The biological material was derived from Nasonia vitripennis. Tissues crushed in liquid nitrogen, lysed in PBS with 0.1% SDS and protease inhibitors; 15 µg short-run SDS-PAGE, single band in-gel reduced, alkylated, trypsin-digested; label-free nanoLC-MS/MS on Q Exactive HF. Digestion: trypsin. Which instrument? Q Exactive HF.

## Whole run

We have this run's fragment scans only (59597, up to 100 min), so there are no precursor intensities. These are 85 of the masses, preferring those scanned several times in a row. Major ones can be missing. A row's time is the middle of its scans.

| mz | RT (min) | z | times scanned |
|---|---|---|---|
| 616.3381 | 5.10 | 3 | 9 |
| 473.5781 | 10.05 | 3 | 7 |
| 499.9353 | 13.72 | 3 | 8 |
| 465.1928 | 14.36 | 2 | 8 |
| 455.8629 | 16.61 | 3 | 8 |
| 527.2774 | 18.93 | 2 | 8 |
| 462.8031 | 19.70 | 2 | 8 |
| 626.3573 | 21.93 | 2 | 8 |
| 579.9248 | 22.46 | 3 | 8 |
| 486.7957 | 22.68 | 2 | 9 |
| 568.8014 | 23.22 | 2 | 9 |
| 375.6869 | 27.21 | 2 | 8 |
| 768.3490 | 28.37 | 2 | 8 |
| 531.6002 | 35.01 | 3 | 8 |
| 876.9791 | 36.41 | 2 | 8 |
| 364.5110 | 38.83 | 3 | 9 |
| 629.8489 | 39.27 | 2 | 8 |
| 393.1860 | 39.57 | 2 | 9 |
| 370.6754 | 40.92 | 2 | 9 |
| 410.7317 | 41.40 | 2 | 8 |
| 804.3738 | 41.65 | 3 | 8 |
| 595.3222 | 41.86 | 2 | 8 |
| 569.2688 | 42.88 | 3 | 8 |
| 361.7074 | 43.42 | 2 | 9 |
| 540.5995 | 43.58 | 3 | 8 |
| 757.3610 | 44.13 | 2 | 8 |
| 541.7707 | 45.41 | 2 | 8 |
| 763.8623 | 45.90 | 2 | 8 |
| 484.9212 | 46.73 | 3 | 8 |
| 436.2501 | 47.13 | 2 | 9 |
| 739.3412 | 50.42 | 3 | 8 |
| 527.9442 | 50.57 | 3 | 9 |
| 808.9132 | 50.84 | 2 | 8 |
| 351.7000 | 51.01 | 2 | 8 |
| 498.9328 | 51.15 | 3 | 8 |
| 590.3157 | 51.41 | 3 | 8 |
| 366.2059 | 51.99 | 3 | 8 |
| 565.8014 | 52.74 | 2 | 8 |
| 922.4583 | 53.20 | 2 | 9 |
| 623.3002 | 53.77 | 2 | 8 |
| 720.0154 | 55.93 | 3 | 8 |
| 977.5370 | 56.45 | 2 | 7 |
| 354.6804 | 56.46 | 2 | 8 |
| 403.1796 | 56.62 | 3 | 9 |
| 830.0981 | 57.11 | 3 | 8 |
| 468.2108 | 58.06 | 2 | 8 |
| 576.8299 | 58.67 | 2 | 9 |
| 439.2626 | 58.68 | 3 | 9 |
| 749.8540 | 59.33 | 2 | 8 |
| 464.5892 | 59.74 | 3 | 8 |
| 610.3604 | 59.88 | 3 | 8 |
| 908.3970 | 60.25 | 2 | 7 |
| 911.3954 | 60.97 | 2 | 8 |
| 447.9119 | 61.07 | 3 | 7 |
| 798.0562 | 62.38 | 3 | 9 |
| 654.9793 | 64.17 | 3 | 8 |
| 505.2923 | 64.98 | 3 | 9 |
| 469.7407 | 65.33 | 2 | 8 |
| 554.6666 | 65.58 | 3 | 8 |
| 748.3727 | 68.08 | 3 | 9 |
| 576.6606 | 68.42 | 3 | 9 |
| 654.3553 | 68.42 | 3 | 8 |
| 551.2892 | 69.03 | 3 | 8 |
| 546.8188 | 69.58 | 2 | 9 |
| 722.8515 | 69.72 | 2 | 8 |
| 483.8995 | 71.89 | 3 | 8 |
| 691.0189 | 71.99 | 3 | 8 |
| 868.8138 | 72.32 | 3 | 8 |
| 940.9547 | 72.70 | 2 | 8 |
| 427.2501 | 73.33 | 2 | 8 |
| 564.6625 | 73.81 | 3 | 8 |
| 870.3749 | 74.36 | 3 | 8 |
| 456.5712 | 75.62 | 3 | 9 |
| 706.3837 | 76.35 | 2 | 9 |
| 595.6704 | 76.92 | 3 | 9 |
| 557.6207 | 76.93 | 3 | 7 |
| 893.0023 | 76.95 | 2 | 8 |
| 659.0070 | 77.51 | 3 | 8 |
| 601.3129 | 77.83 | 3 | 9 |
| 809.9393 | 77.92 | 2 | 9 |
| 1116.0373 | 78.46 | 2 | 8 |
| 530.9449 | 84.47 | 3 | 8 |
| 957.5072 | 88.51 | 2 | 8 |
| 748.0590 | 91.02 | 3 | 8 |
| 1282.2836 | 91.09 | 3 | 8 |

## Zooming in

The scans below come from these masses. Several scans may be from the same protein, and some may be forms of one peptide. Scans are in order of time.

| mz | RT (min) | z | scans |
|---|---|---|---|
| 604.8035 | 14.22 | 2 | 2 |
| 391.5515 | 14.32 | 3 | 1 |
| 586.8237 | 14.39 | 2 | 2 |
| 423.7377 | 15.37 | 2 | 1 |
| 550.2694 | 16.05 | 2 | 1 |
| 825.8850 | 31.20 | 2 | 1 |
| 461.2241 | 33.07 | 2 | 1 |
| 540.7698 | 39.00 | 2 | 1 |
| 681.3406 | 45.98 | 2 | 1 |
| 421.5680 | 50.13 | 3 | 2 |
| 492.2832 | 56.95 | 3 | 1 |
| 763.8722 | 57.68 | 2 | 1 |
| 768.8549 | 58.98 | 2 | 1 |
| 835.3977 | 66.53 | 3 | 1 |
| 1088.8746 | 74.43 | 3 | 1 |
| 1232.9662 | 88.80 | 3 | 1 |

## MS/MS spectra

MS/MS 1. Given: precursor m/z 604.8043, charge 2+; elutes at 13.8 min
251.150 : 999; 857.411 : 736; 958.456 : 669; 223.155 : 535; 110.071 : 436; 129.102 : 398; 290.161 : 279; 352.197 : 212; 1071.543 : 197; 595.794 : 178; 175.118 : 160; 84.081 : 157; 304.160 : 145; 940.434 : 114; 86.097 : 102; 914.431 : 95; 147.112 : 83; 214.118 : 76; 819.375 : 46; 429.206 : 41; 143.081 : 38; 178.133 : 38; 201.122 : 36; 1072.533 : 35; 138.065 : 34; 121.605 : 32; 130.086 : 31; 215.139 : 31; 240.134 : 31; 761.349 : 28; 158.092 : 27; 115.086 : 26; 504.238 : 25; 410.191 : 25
Peak assignments:
y1+: 175.118
y2+: 304.160
y4+: 504.238
y7+: 857.411
y7++: 429.206
y8+: 958.456
y9+: 1071.543
b2+: 251.150
b3+: 352.197
y1-NH3+: 158.092
y8-H2O+: 940.434
a2+: 223.155
precursor-H2O++: 595.794
internal LT: 215.139
Imm-L/I: 86.097
Imm-H: 110.071
Best candidate: HLTPQQAEER
Match confidence: near certain

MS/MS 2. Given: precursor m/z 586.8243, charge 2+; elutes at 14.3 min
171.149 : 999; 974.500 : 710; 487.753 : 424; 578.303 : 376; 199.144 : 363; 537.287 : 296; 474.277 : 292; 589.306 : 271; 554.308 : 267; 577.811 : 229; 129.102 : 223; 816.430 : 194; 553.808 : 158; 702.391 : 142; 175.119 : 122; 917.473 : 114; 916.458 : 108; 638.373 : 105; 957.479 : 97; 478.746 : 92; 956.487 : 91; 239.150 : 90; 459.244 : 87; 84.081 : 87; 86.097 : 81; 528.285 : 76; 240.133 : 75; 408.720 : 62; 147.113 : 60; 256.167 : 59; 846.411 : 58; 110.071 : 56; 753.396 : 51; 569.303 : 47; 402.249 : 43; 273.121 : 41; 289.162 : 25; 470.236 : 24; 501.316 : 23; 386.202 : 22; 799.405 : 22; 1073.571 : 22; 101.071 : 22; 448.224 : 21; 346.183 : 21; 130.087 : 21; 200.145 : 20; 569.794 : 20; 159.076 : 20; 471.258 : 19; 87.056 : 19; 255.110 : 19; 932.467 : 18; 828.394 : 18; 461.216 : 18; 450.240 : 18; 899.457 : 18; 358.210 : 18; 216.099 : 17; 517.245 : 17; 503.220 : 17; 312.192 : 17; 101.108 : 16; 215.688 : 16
Peak assignments:
y1+: 147.113
y4+: 474.277
y5+: 589.306
y6+: 702.391
y7+: 816.430
y7++: 408.720
y8+: 917.473
y8++: 459.244
y9+: 974.500
y9++: 487.753
y10+: 1073.571
y10++: 537.287
b2+: 199.144
b3+: 256.167
b5+: 471.258
y1-H2O+: 129.102
y1-NH3+: 130.087
y7-NH3+: 799.405
y8-H2O+: 899.457
y8-H2O++: 450.240
y9-H2O+: 956.487
y9-NH3+: 957.479
y9-H2O++: 478.746
y10-H2O++: 528.285
a2+: 171.149
precursor-H2O++: 577.811
precursor-NH3++: 578.303
internal GT: 159.076
internal TN: 216.099
internal GTN-H2O: 255.110
internal GTN: 273.121
internal GTNI: 386.202
Imm-K-NH3: 84.081
Imm-L/I: 86.097
Imm-N: 87.056
Imm-K: 101.108
b2+ 13C: 200.145
Best candidate: VVGTNIDGNRK
Match confidence: near certain

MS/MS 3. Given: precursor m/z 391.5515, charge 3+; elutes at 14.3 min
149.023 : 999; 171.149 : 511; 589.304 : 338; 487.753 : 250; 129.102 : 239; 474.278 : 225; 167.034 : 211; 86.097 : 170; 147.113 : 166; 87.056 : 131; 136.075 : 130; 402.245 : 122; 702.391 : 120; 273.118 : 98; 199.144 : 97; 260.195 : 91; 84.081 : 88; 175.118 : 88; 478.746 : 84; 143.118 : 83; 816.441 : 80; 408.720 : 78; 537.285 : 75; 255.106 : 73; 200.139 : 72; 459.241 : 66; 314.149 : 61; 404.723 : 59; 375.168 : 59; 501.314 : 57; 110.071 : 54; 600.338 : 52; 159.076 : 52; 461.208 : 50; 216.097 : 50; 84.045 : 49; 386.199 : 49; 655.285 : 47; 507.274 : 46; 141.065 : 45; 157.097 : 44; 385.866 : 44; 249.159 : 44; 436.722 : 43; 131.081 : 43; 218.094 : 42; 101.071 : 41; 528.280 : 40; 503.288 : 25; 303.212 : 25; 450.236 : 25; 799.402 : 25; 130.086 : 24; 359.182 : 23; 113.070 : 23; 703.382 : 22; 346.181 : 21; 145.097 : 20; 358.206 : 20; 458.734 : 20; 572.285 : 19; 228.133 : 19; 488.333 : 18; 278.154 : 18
Same neutral mass as scan 2, at another charge and at about the same time. Shared peaks include that scan's y4+, y5+, y6+, y7+, y7++, y8++, y9++ and y10++.
Peak assignments:
y1+: 147.113
y2+: 303.212
y4+: 474.278
y5+: 589.304
y6+: 702.391
y7+: 816.441
y7++: 408.720
y8++: 459.241
y9++: 487.753
y10++: 537.285
b2+: 199.144
y1-H2O+: 129.102
y1-NH3+: 130.086
y5-NH3+: 572.285
y7-NH3+: 799.402
y8-H2O++: 450.236
y9-H2O++: 478.746
y10-H2O++: 528.280
a2+: 171.149
internal GTN-H2O: 255.106
internal GTN: 273.118
internal GTNI: 386.199
Imm-K-NH3: 84.081
Imm-L/I: 86.097
Imm-N: 87.056
Best candidate: VVGTNIDGNRK
Match confidence: near certain

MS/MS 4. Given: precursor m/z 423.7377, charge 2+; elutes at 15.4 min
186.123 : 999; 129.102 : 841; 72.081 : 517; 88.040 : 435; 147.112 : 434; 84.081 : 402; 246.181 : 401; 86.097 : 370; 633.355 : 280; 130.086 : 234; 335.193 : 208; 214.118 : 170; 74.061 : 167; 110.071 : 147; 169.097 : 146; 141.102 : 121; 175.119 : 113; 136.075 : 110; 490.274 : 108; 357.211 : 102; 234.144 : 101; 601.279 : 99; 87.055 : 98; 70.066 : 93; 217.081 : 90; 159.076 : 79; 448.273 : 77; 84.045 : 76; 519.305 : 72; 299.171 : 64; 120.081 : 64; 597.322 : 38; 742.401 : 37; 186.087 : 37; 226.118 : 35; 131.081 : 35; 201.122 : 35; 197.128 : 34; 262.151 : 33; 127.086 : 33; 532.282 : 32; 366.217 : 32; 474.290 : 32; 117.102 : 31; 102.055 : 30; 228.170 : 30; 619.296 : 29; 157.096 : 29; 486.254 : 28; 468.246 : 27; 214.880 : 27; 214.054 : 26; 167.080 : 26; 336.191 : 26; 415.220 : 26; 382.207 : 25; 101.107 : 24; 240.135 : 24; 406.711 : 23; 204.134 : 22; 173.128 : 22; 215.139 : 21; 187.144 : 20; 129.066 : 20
Peak assignments:
y1+: 147.112
y2+: 234.144
y3+: 335.193
y4+: 448.273
y5+: 519.305
y6+: 633.355
b2+: 214.118
y1-H2O+: 129.102
y1-NH3+: 130.086
a1+: 87.055
a2+: 186.123
precursor-NH3++: 415.220
internal NA: 186.087
internal IT-CO: 187.144
internal IT-H2O: 197.128
internal IT: 215.139
internal NAI: 299.171
Imm-V: 72.081
Imm-T: 74.061
Imm-K-NH3: 84.081
Imm-L/I: 86.097
Imm-K: 101.107
Best candidate: NVNAITSK
Match confidence: near certain

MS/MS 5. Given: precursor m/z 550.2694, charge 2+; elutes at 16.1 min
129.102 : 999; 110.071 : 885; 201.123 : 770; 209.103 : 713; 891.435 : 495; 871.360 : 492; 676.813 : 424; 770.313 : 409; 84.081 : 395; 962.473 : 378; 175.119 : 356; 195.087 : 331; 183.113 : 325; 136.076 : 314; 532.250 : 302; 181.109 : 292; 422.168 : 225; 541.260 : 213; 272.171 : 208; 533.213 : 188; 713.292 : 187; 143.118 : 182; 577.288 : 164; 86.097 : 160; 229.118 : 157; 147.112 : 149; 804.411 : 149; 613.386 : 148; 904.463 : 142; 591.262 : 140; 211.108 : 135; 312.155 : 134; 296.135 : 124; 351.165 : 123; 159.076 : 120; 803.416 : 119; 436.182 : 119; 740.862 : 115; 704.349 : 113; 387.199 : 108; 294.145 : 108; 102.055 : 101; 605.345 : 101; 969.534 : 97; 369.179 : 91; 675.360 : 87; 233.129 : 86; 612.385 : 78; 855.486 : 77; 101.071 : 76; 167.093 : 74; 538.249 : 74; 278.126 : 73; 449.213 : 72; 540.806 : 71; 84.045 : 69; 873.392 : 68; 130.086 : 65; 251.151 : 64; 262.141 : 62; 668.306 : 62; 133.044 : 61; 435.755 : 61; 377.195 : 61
Peak assignments:
y1+: 175.119
y5+: 675.360
y6+: 804.411
y7+: 891.435
y8+: 962.473
b2+: 209.103
b3+: 296.135
b3-H2O+: 278.126
a2+: 181.109
precursor-H2O++: 541.260
Imm-E-H2O: 84.045
Imm-L/I: 86.097
Imm-Q: 101.071
Imm-E: 102.055
Imm-H: 110.071
Imm-C(cam): 133.044
Best candidate: HASELC[Carbamidomethyl]VQR
Match confidence: near certain
Probably co-isolated: EVTGYQC[Carbamidomethyl]DK, 2+, precursor 550.24. Ions: y1+ 147.112, b2+ 229.118, y2+ 262.141, y3+ 422.168, y5+ 713.292, y6+ 770.313, y7+ 871.360

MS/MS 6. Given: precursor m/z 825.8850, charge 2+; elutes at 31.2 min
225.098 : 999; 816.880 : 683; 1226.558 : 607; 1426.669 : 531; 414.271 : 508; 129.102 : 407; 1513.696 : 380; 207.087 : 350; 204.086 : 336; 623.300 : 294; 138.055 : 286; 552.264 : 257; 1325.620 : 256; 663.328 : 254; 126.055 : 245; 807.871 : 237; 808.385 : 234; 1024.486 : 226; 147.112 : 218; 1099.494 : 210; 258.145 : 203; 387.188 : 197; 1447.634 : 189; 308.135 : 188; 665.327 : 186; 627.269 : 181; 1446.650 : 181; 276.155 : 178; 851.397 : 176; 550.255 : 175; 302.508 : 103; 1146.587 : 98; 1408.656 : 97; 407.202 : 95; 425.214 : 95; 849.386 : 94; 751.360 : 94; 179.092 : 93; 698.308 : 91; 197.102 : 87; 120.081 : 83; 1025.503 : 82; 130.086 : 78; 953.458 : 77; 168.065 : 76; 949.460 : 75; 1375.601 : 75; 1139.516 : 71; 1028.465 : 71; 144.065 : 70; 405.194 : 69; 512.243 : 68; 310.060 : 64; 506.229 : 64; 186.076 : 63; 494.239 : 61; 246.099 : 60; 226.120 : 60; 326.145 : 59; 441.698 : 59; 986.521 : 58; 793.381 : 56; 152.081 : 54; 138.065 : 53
Peak assignments:
y1+: 147.112
y2+: 276.155
y3+: 405.194
y4+: 552.264
y5+: 623.300
y6+: 751.360
y8+: 953.458
y9+: 1024.486
y10+: 1139.516
y11+: 1226.558
y12+: 1325.620
y13+: 1426.669
y14+: 1513.696
b2+: 225.098
b3+: 326.145
b4+: 425.214
b5+: 512.243
b6+: 627.269
b7+: 698.308
b10+: 1028.465
b11+: 1099.494
b11++: 550.255
b13+: 1375.601
y1-H2O+: 129.102
y1-NH3+: 130.086
y2-H2O+: 258.145
y3-H2O+: 387.188
y13-H2O+: 1408.656
b2-H2O+: 207.087
b3-H2O+: 308.135
b4-H2O+: 407.202
b5-H2O+: 494.239
b9-H2O++: 441.698
b10-NH3++: 506.229
a2+: 197.102
precursor-H2O++: 816.880
Imm-F: 120.081
Best candidate: HSTVSDATTQAFEEK
Match confidence: near certain

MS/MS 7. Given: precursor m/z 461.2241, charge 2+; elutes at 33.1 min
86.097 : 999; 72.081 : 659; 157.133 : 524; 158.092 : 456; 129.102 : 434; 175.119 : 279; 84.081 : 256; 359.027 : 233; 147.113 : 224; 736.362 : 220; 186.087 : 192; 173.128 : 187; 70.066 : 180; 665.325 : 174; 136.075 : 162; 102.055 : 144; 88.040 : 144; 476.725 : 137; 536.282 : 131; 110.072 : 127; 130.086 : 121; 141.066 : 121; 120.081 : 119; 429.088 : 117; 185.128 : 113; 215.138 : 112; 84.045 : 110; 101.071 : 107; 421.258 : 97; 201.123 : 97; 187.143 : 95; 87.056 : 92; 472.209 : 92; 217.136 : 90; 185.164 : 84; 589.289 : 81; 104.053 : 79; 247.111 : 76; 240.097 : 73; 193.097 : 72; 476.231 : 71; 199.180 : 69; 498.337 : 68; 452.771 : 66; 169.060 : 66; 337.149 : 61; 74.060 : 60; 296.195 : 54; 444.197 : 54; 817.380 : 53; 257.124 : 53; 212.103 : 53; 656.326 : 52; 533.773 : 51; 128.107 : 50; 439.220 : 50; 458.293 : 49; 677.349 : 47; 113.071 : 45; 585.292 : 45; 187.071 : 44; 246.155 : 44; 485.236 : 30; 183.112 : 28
Peak assignments:
y1+: 175.119
y3+: 421.258
y4+: 536.282
y5+: 665.325
y6+: 736.362
b2+: 186.087
b3+: 257.124
b2-NH3+: 169.060
b3-NH3+: 240.097
a1+: 87.056
a2+: 158.092
Imm-V: 72.081
Imm-E-H2O: 84.045
Imm-D: 88.040
Imm-E: 102.055
Imm-F: 120.081
Best candidate: NAAEDFVR
Match confidence: near certain

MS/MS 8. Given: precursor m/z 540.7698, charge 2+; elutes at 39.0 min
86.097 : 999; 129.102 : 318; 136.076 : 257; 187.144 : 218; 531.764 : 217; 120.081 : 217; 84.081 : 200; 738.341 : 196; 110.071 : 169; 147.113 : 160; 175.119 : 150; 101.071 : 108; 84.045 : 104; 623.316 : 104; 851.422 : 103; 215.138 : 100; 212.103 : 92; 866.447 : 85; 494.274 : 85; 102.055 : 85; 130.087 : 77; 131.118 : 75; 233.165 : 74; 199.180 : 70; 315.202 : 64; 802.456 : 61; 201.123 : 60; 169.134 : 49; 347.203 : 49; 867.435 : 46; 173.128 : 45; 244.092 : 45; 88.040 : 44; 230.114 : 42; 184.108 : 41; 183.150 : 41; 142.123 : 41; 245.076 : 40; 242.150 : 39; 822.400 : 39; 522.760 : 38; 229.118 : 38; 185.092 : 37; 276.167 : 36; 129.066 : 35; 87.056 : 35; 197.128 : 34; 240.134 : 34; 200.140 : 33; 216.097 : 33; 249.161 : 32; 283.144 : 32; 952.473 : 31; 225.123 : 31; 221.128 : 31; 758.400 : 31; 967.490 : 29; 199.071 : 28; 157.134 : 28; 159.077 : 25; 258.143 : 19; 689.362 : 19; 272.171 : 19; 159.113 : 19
Peak assignments:
y1+: 175.119
y2+: 276.167
y3+: 347.203
y4+: 494.274
y5+: 623.316
y6+: 738.341
y7+: 851.422
y8+: 952.473
b2+: 230.114
b2-H2O+: 212.103
a1+: 101.071
a3+: 315.202
precursor-H2O++: 531.764
internal TI-CO: 187.144
internal TI-H2O: 197.128
internal ID-CO: 201.123
internal TI: 215.138
internal ID: 229.118
internal DE: 245.076
Imm-E-H2O: 84.045
Imm-L/I: 86.097
Imm-D: 88.040
Imm-E: 102.055
Imm-F: 120.081
Best candidate: QTIDEFATR
Match confidence: near certain

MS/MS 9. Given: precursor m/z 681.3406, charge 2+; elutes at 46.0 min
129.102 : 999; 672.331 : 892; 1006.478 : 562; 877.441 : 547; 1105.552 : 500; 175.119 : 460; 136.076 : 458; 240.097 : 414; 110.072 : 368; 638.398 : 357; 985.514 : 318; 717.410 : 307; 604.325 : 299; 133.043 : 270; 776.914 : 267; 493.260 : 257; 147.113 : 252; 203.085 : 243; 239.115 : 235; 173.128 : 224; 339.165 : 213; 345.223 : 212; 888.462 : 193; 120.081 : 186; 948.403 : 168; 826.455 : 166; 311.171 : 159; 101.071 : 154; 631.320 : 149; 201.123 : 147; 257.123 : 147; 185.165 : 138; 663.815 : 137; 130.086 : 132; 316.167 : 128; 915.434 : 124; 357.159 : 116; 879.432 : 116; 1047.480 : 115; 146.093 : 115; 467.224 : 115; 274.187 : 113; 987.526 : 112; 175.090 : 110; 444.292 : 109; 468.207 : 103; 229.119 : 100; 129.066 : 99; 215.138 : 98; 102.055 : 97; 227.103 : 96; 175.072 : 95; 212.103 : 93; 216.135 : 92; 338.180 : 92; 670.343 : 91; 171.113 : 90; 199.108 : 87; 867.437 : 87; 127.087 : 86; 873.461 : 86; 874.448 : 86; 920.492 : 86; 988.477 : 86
Peak assignments:
y1+: 175.119
y2+: 274.187
y3+: 345.223
y4+: 444.292
y5+: 604.325
y6+: 717.410
y7+: 877.441
y8+: 1006.478
y9+: 1105.552
b2+: 257.123
y8-H2O+: 988.477
b2-H2O+: 239.115
b2-NH3+: 240.097
b3-H2O+: 338.180
b3-NH3+: 339.165
b4-H2O+: 467.224
b4-NH3+: 468.207
a1+: 101.071
precursor-H2O++: 672.331
internal VA: 171.113
internal VE-CO: 201.123
internal VE: 229.119
Imm-E: 102.055
Imm-C(cam): 133.043
Best candidate: QQVEC[Carbamidomethyl]LC[Carbamidomethyl]VAVR
Match confidence: very likely

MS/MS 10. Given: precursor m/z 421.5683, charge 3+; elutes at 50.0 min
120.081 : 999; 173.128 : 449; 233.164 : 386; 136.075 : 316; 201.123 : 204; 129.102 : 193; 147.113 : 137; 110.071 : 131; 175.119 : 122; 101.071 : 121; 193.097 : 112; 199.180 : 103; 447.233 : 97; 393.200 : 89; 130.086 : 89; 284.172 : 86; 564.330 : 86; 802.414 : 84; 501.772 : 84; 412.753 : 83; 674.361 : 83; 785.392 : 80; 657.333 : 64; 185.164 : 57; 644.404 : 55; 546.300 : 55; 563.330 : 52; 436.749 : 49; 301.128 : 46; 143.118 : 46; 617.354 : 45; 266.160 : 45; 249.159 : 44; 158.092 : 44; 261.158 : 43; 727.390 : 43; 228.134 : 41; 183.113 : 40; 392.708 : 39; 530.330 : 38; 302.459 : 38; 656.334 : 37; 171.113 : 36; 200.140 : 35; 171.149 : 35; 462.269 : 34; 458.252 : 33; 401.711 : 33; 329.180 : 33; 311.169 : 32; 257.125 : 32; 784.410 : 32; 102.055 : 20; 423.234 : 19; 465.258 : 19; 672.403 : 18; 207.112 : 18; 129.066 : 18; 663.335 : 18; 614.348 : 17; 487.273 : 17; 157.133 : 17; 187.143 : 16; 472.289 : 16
Peak assignments:
y1+: 147.113
y2+: 284.172
y3+: 447.233
y4+: 546.300
y5+: 674.361
y6+: 802.414
y6++: 401.711
y7++: 458.252
y8++: 501.772
b2+: 261.158
y1-H2O+: 129.102
y1-NH3+: 130.086
y2-H2O+: 266.160
y5-NH3+: 657.333
y6-NH3+: 785.392
y6-NH3++: 393.200
a2+: 233.164
internal IS-CO: 173.128
internal IS-H2O: 183.113
internal QV-CO: 200.140
internal IS: 201.123
internal QV: 228.134
internal QQ: 257.125
internal YH: 301.128
internal SLQ-H2O: 311.169
internal SLQ: 329.180
Imm-Q: 101.071
Imm-H: 110.071
Imm-F: 120.081
Imm-Y: 136.075
Best candidate: FISLQQVYHK
Match confidence: near certain

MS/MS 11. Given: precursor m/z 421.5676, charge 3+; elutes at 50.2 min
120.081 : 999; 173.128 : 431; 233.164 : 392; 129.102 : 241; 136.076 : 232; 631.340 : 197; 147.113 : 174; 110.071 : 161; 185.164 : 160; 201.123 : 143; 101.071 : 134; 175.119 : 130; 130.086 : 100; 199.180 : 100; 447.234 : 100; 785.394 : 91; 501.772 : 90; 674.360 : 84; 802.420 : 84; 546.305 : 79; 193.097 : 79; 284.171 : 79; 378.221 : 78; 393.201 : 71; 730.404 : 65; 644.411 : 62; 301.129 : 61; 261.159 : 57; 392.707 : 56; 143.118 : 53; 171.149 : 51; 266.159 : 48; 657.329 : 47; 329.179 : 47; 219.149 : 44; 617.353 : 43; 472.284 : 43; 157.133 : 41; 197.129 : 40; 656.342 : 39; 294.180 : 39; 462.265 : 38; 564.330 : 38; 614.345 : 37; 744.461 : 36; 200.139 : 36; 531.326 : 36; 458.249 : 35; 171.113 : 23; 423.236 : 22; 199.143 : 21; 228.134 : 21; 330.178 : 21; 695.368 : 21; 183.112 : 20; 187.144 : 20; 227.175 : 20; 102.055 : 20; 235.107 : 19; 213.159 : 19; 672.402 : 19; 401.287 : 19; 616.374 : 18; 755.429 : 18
Same precursor as scan 10 and at about the same time. Shared peaks include that scan's b2+, y1+, y2+, y3+, y4+, y5+, y6+ and y8++.
Peak assignments:
y1+: 147.113
y2+: 284.171
y3+: 447.234
y4+: 546.305
y5+: 674.360
y6+: 802.420
y8++: 501.772
b2+: 261.159
y1-H2O+: 129.102
y1-NH3+: 130.086
y2-H2O+: 266.159
y5-NH3+: 657.329
y6-NH3+: 785.394
y6-NH3++: 393.201
b3-H2O+: 330.178
a2+: 233.164
internal IS-CO: 173.128
internal IS-H2O: 183.112
internal QV-CO: 200.139
internal IS: 201.123
internal QV: 228.134
internal YH: 301.129
internal SLQ: 329.179
Imm-Q: 101.071
Imm-H: 110.071
Imm-F: 120.081
Imm-Y: 136.076
Best candidate: FISLQQVYHK
Match confidence: near certain

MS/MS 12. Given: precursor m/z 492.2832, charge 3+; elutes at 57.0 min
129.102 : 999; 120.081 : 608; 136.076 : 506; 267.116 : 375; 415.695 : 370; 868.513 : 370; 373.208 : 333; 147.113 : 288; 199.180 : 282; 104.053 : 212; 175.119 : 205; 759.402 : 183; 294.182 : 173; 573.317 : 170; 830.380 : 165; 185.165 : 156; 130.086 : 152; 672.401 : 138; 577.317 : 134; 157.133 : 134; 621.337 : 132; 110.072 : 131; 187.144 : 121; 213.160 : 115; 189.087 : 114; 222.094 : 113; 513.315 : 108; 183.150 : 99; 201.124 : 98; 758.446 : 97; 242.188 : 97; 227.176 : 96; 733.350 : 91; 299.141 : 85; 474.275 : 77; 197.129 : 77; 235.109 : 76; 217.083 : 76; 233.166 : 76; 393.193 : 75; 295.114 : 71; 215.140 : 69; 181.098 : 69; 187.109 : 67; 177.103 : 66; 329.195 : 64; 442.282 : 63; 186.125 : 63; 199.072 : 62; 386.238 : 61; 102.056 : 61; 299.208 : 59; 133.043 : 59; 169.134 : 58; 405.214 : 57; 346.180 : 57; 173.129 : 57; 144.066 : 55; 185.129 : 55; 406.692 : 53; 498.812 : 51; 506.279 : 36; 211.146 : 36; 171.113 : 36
Peak assignments:
y1+: 147.113
y3+: 373.208
y3++: 187.109
y5+: 573.317
y6+: 672.401
y7++: 386.238
y8+: 868.513
y9++: 498.812
b2+: 295.114
y1-H2O+: 129.102
y1-NH3+: 130.086
a2+: 267.116
Imm-E: 102.056
Imm-M: 104.053
Imm-Y: 136.076
Best candidate: MYALKPVVSLPEK
Match confidence: near certain

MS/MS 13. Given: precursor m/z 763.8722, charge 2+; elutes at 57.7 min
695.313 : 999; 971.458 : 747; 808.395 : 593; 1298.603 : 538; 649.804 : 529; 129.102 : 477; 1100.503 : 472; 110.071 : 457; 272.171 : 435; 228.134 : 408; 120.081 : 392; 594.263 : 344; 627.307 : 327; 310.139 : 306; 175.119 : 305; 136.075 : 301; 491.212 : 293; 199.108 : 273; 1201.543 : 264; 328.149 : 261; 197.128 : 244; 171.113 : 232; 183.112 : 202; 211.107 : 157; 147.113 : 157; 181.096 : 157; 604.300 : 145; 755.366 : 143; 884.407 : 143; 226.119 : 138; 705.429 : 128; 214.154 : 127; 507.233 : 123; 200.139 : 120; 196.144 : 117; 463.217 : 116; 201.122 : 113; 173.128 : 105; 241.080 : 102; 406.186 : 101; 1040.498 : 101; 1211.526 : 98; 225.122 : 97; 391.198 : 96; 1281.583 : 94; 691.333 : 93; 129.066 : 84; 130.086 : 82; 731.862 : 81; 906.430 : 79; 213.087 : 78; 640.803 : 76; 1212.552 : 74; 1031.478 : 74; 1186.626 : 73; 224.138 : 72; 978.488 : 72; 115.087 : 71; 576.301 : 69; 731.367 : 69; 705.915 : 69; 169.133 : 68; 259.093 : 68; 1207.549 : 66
Peak assignments:
y1+: 175.119
y3+: 406.186
y4+: 507.233
y5+: 594.263
y6+: 695.313
y7+: 808.395
y8+: 971.458
y9+: 1100.503
y10+: 1201.543
y11+: 1298.603
y11++: 649.804
b2+: 228.134
y11-NH3+: 1281.583
y11-H2O++: 640.803
b2-NH3+: 211.107
a2+: 200.139
internal PT-CO: 171.113
internal PT-H2O: 181.096
internal PT: 199.108
internal PTE-H2O: 310.139
internal PTE: 328.149
internal PTEY: 491.212
internal PTEYI: 604.300
Imm-Y: 136.075
Best candidate: LNPTEYITSTAC[Carbamidomethyl]R as its M+1 isotope
Match confidence: very likely

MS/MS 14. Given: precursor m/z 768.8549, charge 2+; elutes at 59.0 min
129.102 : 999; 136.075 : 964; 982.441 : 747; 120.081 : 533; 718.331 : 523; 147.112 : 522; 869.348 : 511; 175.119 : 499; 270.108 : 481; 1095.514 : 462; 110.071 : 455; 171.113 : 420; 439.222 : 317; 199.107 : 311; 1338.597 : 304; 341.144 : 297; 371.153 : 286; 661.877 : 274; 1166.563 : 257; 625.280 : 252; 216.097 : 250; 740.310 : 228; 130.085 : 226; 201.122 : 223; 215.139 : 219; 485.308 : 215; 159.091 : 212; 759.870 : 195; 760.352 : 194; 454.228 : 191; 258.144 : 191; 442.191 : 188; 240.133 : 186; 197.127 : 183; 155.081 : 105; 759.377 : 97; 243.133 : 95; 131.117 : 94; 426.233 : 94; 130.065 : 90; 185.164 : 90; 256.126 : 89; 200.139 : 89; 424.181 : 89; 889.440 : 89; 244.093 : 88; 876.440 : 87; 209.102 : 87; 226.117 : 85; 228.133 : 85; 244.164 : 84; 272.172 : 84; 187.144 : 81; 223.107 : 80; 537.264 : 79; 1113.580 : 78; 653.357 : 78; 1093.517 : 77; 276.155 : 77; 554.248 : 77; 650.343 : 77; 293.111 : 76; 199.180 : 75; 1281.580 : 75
Peak assignments:
y1+: 147.112
y2+: 276.155
y3+: 439.222
y4+: 554.248
y5+: 625.280
y6+: 740.310
y7+: 869.348
y8+: 982.441
y9+: 1095.514
y10+: 1166.563
y11+: 1281.580
y12+: 1338.597
y13++: 718.331
b2+: 199.107
b3+: 256.126
b4+: 371.153
b5+: 442.191
y1-H2O+: 129.102
y1-NH3+: 130.085
y2-H2O+: 258.144
b5-H2O+: 424.181
b6-H2O+: 537.264
b7-H2O+: 650.343
a2+: 171.113
a3+: 228.133
precursor-NH3++: 760.352
internal PG: 155.081
internal LE-CO: 215.139
internal LE: 243.133
internal GDA: 244.093
internal PGD: 270.108
internal YE: 293.111
internal PGDA: 341.144
internal PGDAL: 454.228
Imm-Y: 136.075
Best candidate: TPGDALLEDADYEK
Match confidence: near certain

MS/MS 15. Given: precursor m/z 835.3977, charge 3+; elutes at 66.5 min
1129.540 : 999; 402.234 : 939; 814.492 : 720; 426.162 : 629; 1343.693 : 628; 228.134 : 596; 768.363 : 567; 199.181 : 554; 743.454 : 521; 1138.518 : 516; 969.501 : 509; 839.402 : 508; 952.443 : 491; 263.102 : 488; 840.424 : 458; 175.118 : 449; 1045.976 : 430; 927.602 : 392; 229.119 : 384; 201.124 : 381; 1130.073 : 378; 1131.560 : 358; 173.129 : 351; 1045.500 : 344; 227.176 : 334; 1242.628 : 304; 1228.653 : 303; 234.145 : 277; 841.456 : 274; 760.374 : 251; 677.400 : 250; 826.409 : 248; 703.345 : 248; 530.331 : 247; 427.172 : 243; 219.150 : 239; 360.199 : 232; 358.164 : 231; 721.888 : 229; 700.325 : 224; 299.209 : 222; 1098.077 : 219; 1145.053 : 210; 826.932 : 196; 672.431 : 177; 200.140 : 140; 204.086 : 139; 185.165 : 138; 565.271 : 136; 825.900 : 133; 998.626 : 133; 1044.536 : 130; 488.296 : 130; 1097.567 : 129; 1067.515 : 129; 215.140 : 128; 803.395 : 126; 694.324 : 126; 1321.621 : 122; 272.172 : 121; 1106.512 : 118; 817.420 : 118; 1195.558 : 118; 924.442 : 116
Peak assignments:
y1+: 175.118
y5+: 700.325
y16++: 952.443
y17++: 1045.500
y19++: 1138.518
b2+: 227.176
a2+: 199.181
Best candidate: LLGEWGC[Carbamidomethyl]GPLVKDDYVHEVC[Carbamidomethyl]R as its M+2 isotope
Match confidence: likely
Other candidates: GGFGGGYGAGFGGGFGAPRGNRGGFNR, long shot

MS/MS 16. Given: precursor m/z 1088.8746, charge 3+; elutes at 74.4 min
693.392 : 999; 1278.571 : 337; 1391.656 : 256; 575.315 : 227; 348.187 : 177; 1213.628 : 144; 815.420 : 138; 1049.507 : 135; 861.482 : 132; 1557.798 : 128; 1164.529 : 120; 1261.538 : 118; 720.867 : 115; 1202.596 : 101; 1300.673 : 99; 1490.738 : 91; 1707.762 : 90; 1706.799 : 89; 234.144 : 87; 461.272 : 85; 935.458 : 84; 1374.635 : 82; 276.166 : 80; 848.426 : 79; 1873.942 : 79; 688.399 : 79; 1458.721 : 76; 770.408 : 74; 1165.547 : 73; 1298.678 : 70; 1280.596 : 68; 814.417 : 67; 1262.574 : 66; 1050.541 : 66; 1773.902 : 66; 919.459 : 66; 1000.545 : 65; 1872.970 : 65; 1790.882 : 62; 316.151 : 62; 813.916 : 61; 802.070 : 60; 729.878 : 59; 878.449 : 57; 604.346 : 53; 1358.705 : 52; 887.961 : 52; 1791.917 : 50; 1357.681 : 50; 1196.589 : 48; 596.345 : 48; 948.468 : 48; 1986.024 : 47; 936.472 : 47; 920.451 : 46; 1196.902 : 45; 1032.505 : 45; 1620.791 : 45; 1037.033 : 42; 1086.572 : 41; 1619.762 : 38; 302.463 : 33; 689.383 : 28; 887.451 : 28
Peak assignments:
y2+: 234.144
y3+: 348.187
y4+: 461.272
y5+: 575.315
y6+: 688.399
y7+: 848.426
y8+: 935.458
y9+: 1049.507
y10+: 1164.529
y11+: 1278.571
y12+: 1391.656
y13+: 1490.738
y14+: 1619.762
y15+: 1706.799
b7+: 815.420
b11+: 1213.628
b12+: 1300.673
b13+: 1357.681
b14+: 1458.721
b14++: 729.878
b15+: 1557.798
b17+: 1773.902
b17++: 887.451
b18+: 1872.970
b19+: 1986.024
b20++: 1050.541
y11-NH3+: 1261.538
y12-NH3+: 1374.635
b11-NH3+: 1196.589
b14-H2O++: 720.867
b15-H2O++: 770.408
b16-H2O++: 813.916
b16-NH3++: 814.417
b17-H2O++: 878.449
internal VSE: 316.151
b17++ 13C: 887.961
Best candidate: AVNTC[Carbamidomethyl]IRPTTVSGTVSEVLNDNSC[Carbamidomethyl]INLNSK as its M+1 isotope
Match confidence: near certain

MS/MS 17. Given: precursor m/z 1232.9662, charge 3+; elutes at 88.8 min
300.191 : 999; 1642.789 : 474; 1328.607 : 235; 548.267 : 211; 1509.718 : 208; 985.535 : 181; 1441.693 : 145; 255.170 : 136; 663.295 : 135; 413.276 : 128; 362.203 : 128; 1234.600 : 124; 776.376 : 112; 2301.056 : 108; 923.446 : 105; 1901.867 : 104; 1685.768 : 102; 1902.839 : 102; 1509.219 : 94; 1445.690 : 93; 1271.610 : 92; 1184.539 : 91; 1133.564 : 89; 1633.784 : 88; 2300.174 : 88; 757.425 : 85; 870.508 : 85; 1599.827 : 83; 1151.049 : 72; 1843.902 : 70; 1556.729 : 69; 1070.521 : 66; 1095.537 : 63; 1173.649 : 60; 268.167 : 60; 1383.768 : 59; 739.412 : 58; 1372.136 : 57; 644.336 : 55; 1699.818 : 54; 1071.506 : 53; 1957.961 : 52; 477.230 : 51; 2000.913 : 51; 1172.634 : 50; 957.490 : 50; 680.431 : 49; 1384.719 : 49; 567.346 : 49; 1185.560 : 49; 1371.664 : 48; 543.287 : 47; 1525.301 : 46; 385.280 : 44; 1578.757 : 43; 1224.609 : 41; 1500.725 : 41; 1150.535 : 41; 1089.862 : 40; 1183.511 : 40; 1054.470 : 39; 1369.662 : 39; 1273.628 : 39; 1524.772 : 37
Peak assignments:
y4+: 362.203
y5+: 477.230
y6+: 548.267
y7+: 663.295
y8+: 776.376
y9+: 923.446
y10+: 1070.521
y13+: 1328.607
y14+: 1441.693
y15+: 1556.729
y16+: 1685.768
y19+: 2000.913
y22++: 1150.535
y26++: 1371.664
y29++: 1509.219
y32++: 1642.789
b3+: 300.191
b4+: 413.276
b6+: 567.346
b7+: 680.431
y29-NH3++: 1500.725
y32-H2O++: 1633.784
a4+: 385.280
internal LPG: 268.167
y29++ 13C: 1509.718
Best candidate: SLVLPGIGAFTIIDGNKVTDEDIGSNFFLDADSAGK
Match confidence: near certain

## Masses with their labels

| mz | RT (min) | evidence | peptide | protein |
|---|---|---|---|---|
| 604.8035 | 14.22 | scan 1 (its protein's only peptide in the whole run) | HLTPQQAEER | Probable tRNA(His) guanylyltransferase (A0A7M7GAD0) (rests on one peptide) |
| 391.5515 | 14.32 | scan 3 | VVGTNIDGNRK | Small ribosomal subunit protein uS13 (A0A7M7QJM0) |
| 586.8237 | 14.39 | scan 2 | VVGTNIDGNRK | Small ribosomal subunit protein uS13 (A0A7M7QJM0) |
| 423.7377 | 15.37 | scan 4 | NVNAITSK | AIMP2 thioredoxin-like domain-containing protein (A0A7M7LKF4) |
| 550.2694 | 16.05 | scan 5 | HASELC[Carbamidomethyl]VQR | NEDD8-activating enzyme E1 regulatory subunit (A0A7M7IU89) |
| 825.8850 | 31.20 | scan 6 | HSTVSDATTQAFEEK | AIMP2 thioredoxin-like domain-containing protein (A0A7M7LKF4) |
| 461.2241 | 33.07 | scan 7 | NAAEDFVR | Deoxyribonuclease TATDN1 (A0A7M7PWI0) |
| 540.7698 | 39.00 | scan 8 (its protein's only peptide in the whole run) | QTIDEFATR | Nuclear respiratory factor 1 NLS/DNA-binding dimerisation domain-containing protein (A0A7M7QVH0) (rests on one peptide) |
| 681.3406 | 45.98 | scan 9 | QQVEC[Carbamidomethyl]LC[Carbamidomethyl]VAVR | AIMP2 thioredoxin-like domain-containing protein (A0A7M7LKF4) |
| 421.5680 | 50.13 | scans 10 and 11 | FISLQQVYHK | NEDD8-activating enzyme E1 regulatory subunit (A0A7M7IU89) |
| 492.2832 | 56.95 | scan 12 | MYALKPVVSLPEK | AIMP2 thioredoxin-like domain-containing protein (A0A7M7LKF4) |
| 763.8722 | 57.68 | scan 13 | LNPTEYITSTAC[Carbamidomethyl]R as its M+1 isotope | SWI/SNF complex subunit SMARCC2 (A0A7M7H7W5) |
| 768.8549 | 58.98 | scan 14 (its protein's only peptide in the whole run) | TPGDALLEDADYEK | Angiotensin-converting enzyme (A0A7M7QW88) (rests on one peptide) |
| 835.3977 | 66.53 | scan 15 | LLGEWGC[Carbamidomethyl]GPLVKDDYVHEVC[Carbamidomethyl]R as its M+2 isotope (uncertain) | NEDD8-activating enzyme E1 regulatory subunit (A0A7M7IU89), if the peptide is right |
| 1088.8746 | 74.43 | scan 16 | AVNTC[Carbamidomethyl]IRPTTVSGTVSEVLNDNSC[Carbamidomethyl]INLNSK as its M+1 isotope | NEDD8-activating enzyme E1 regulatory subunit (A0A7M7IU89) |
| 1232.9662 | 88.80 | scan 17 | SLVLPGIGAFTIIDGNKVTDEDIGSNFFLDADSAGK | NEDD8-activating enzyme E1 regulatory subunit (A0A7M7IU89) |

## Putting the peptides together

- Scans 4, 6, 9 and 12: 4 peptides of AIMP2 thioredoxin-like domain-containing protein (100121495, A0A7M7LKF4). These scans cover residues 8-20, 86-96, 157-171 and 253-260 of its 314 residues.
- Scans 5, 10, 11, 16 and 17: 4 peptides of NEDD8-activating enzyme E1 regulatory subunit (100123828, A0A7M7IU89). These scans cover residues 53-88, 275-304, 343-352 and 390-398 of its 538 residues. Scan 15 may belong here too.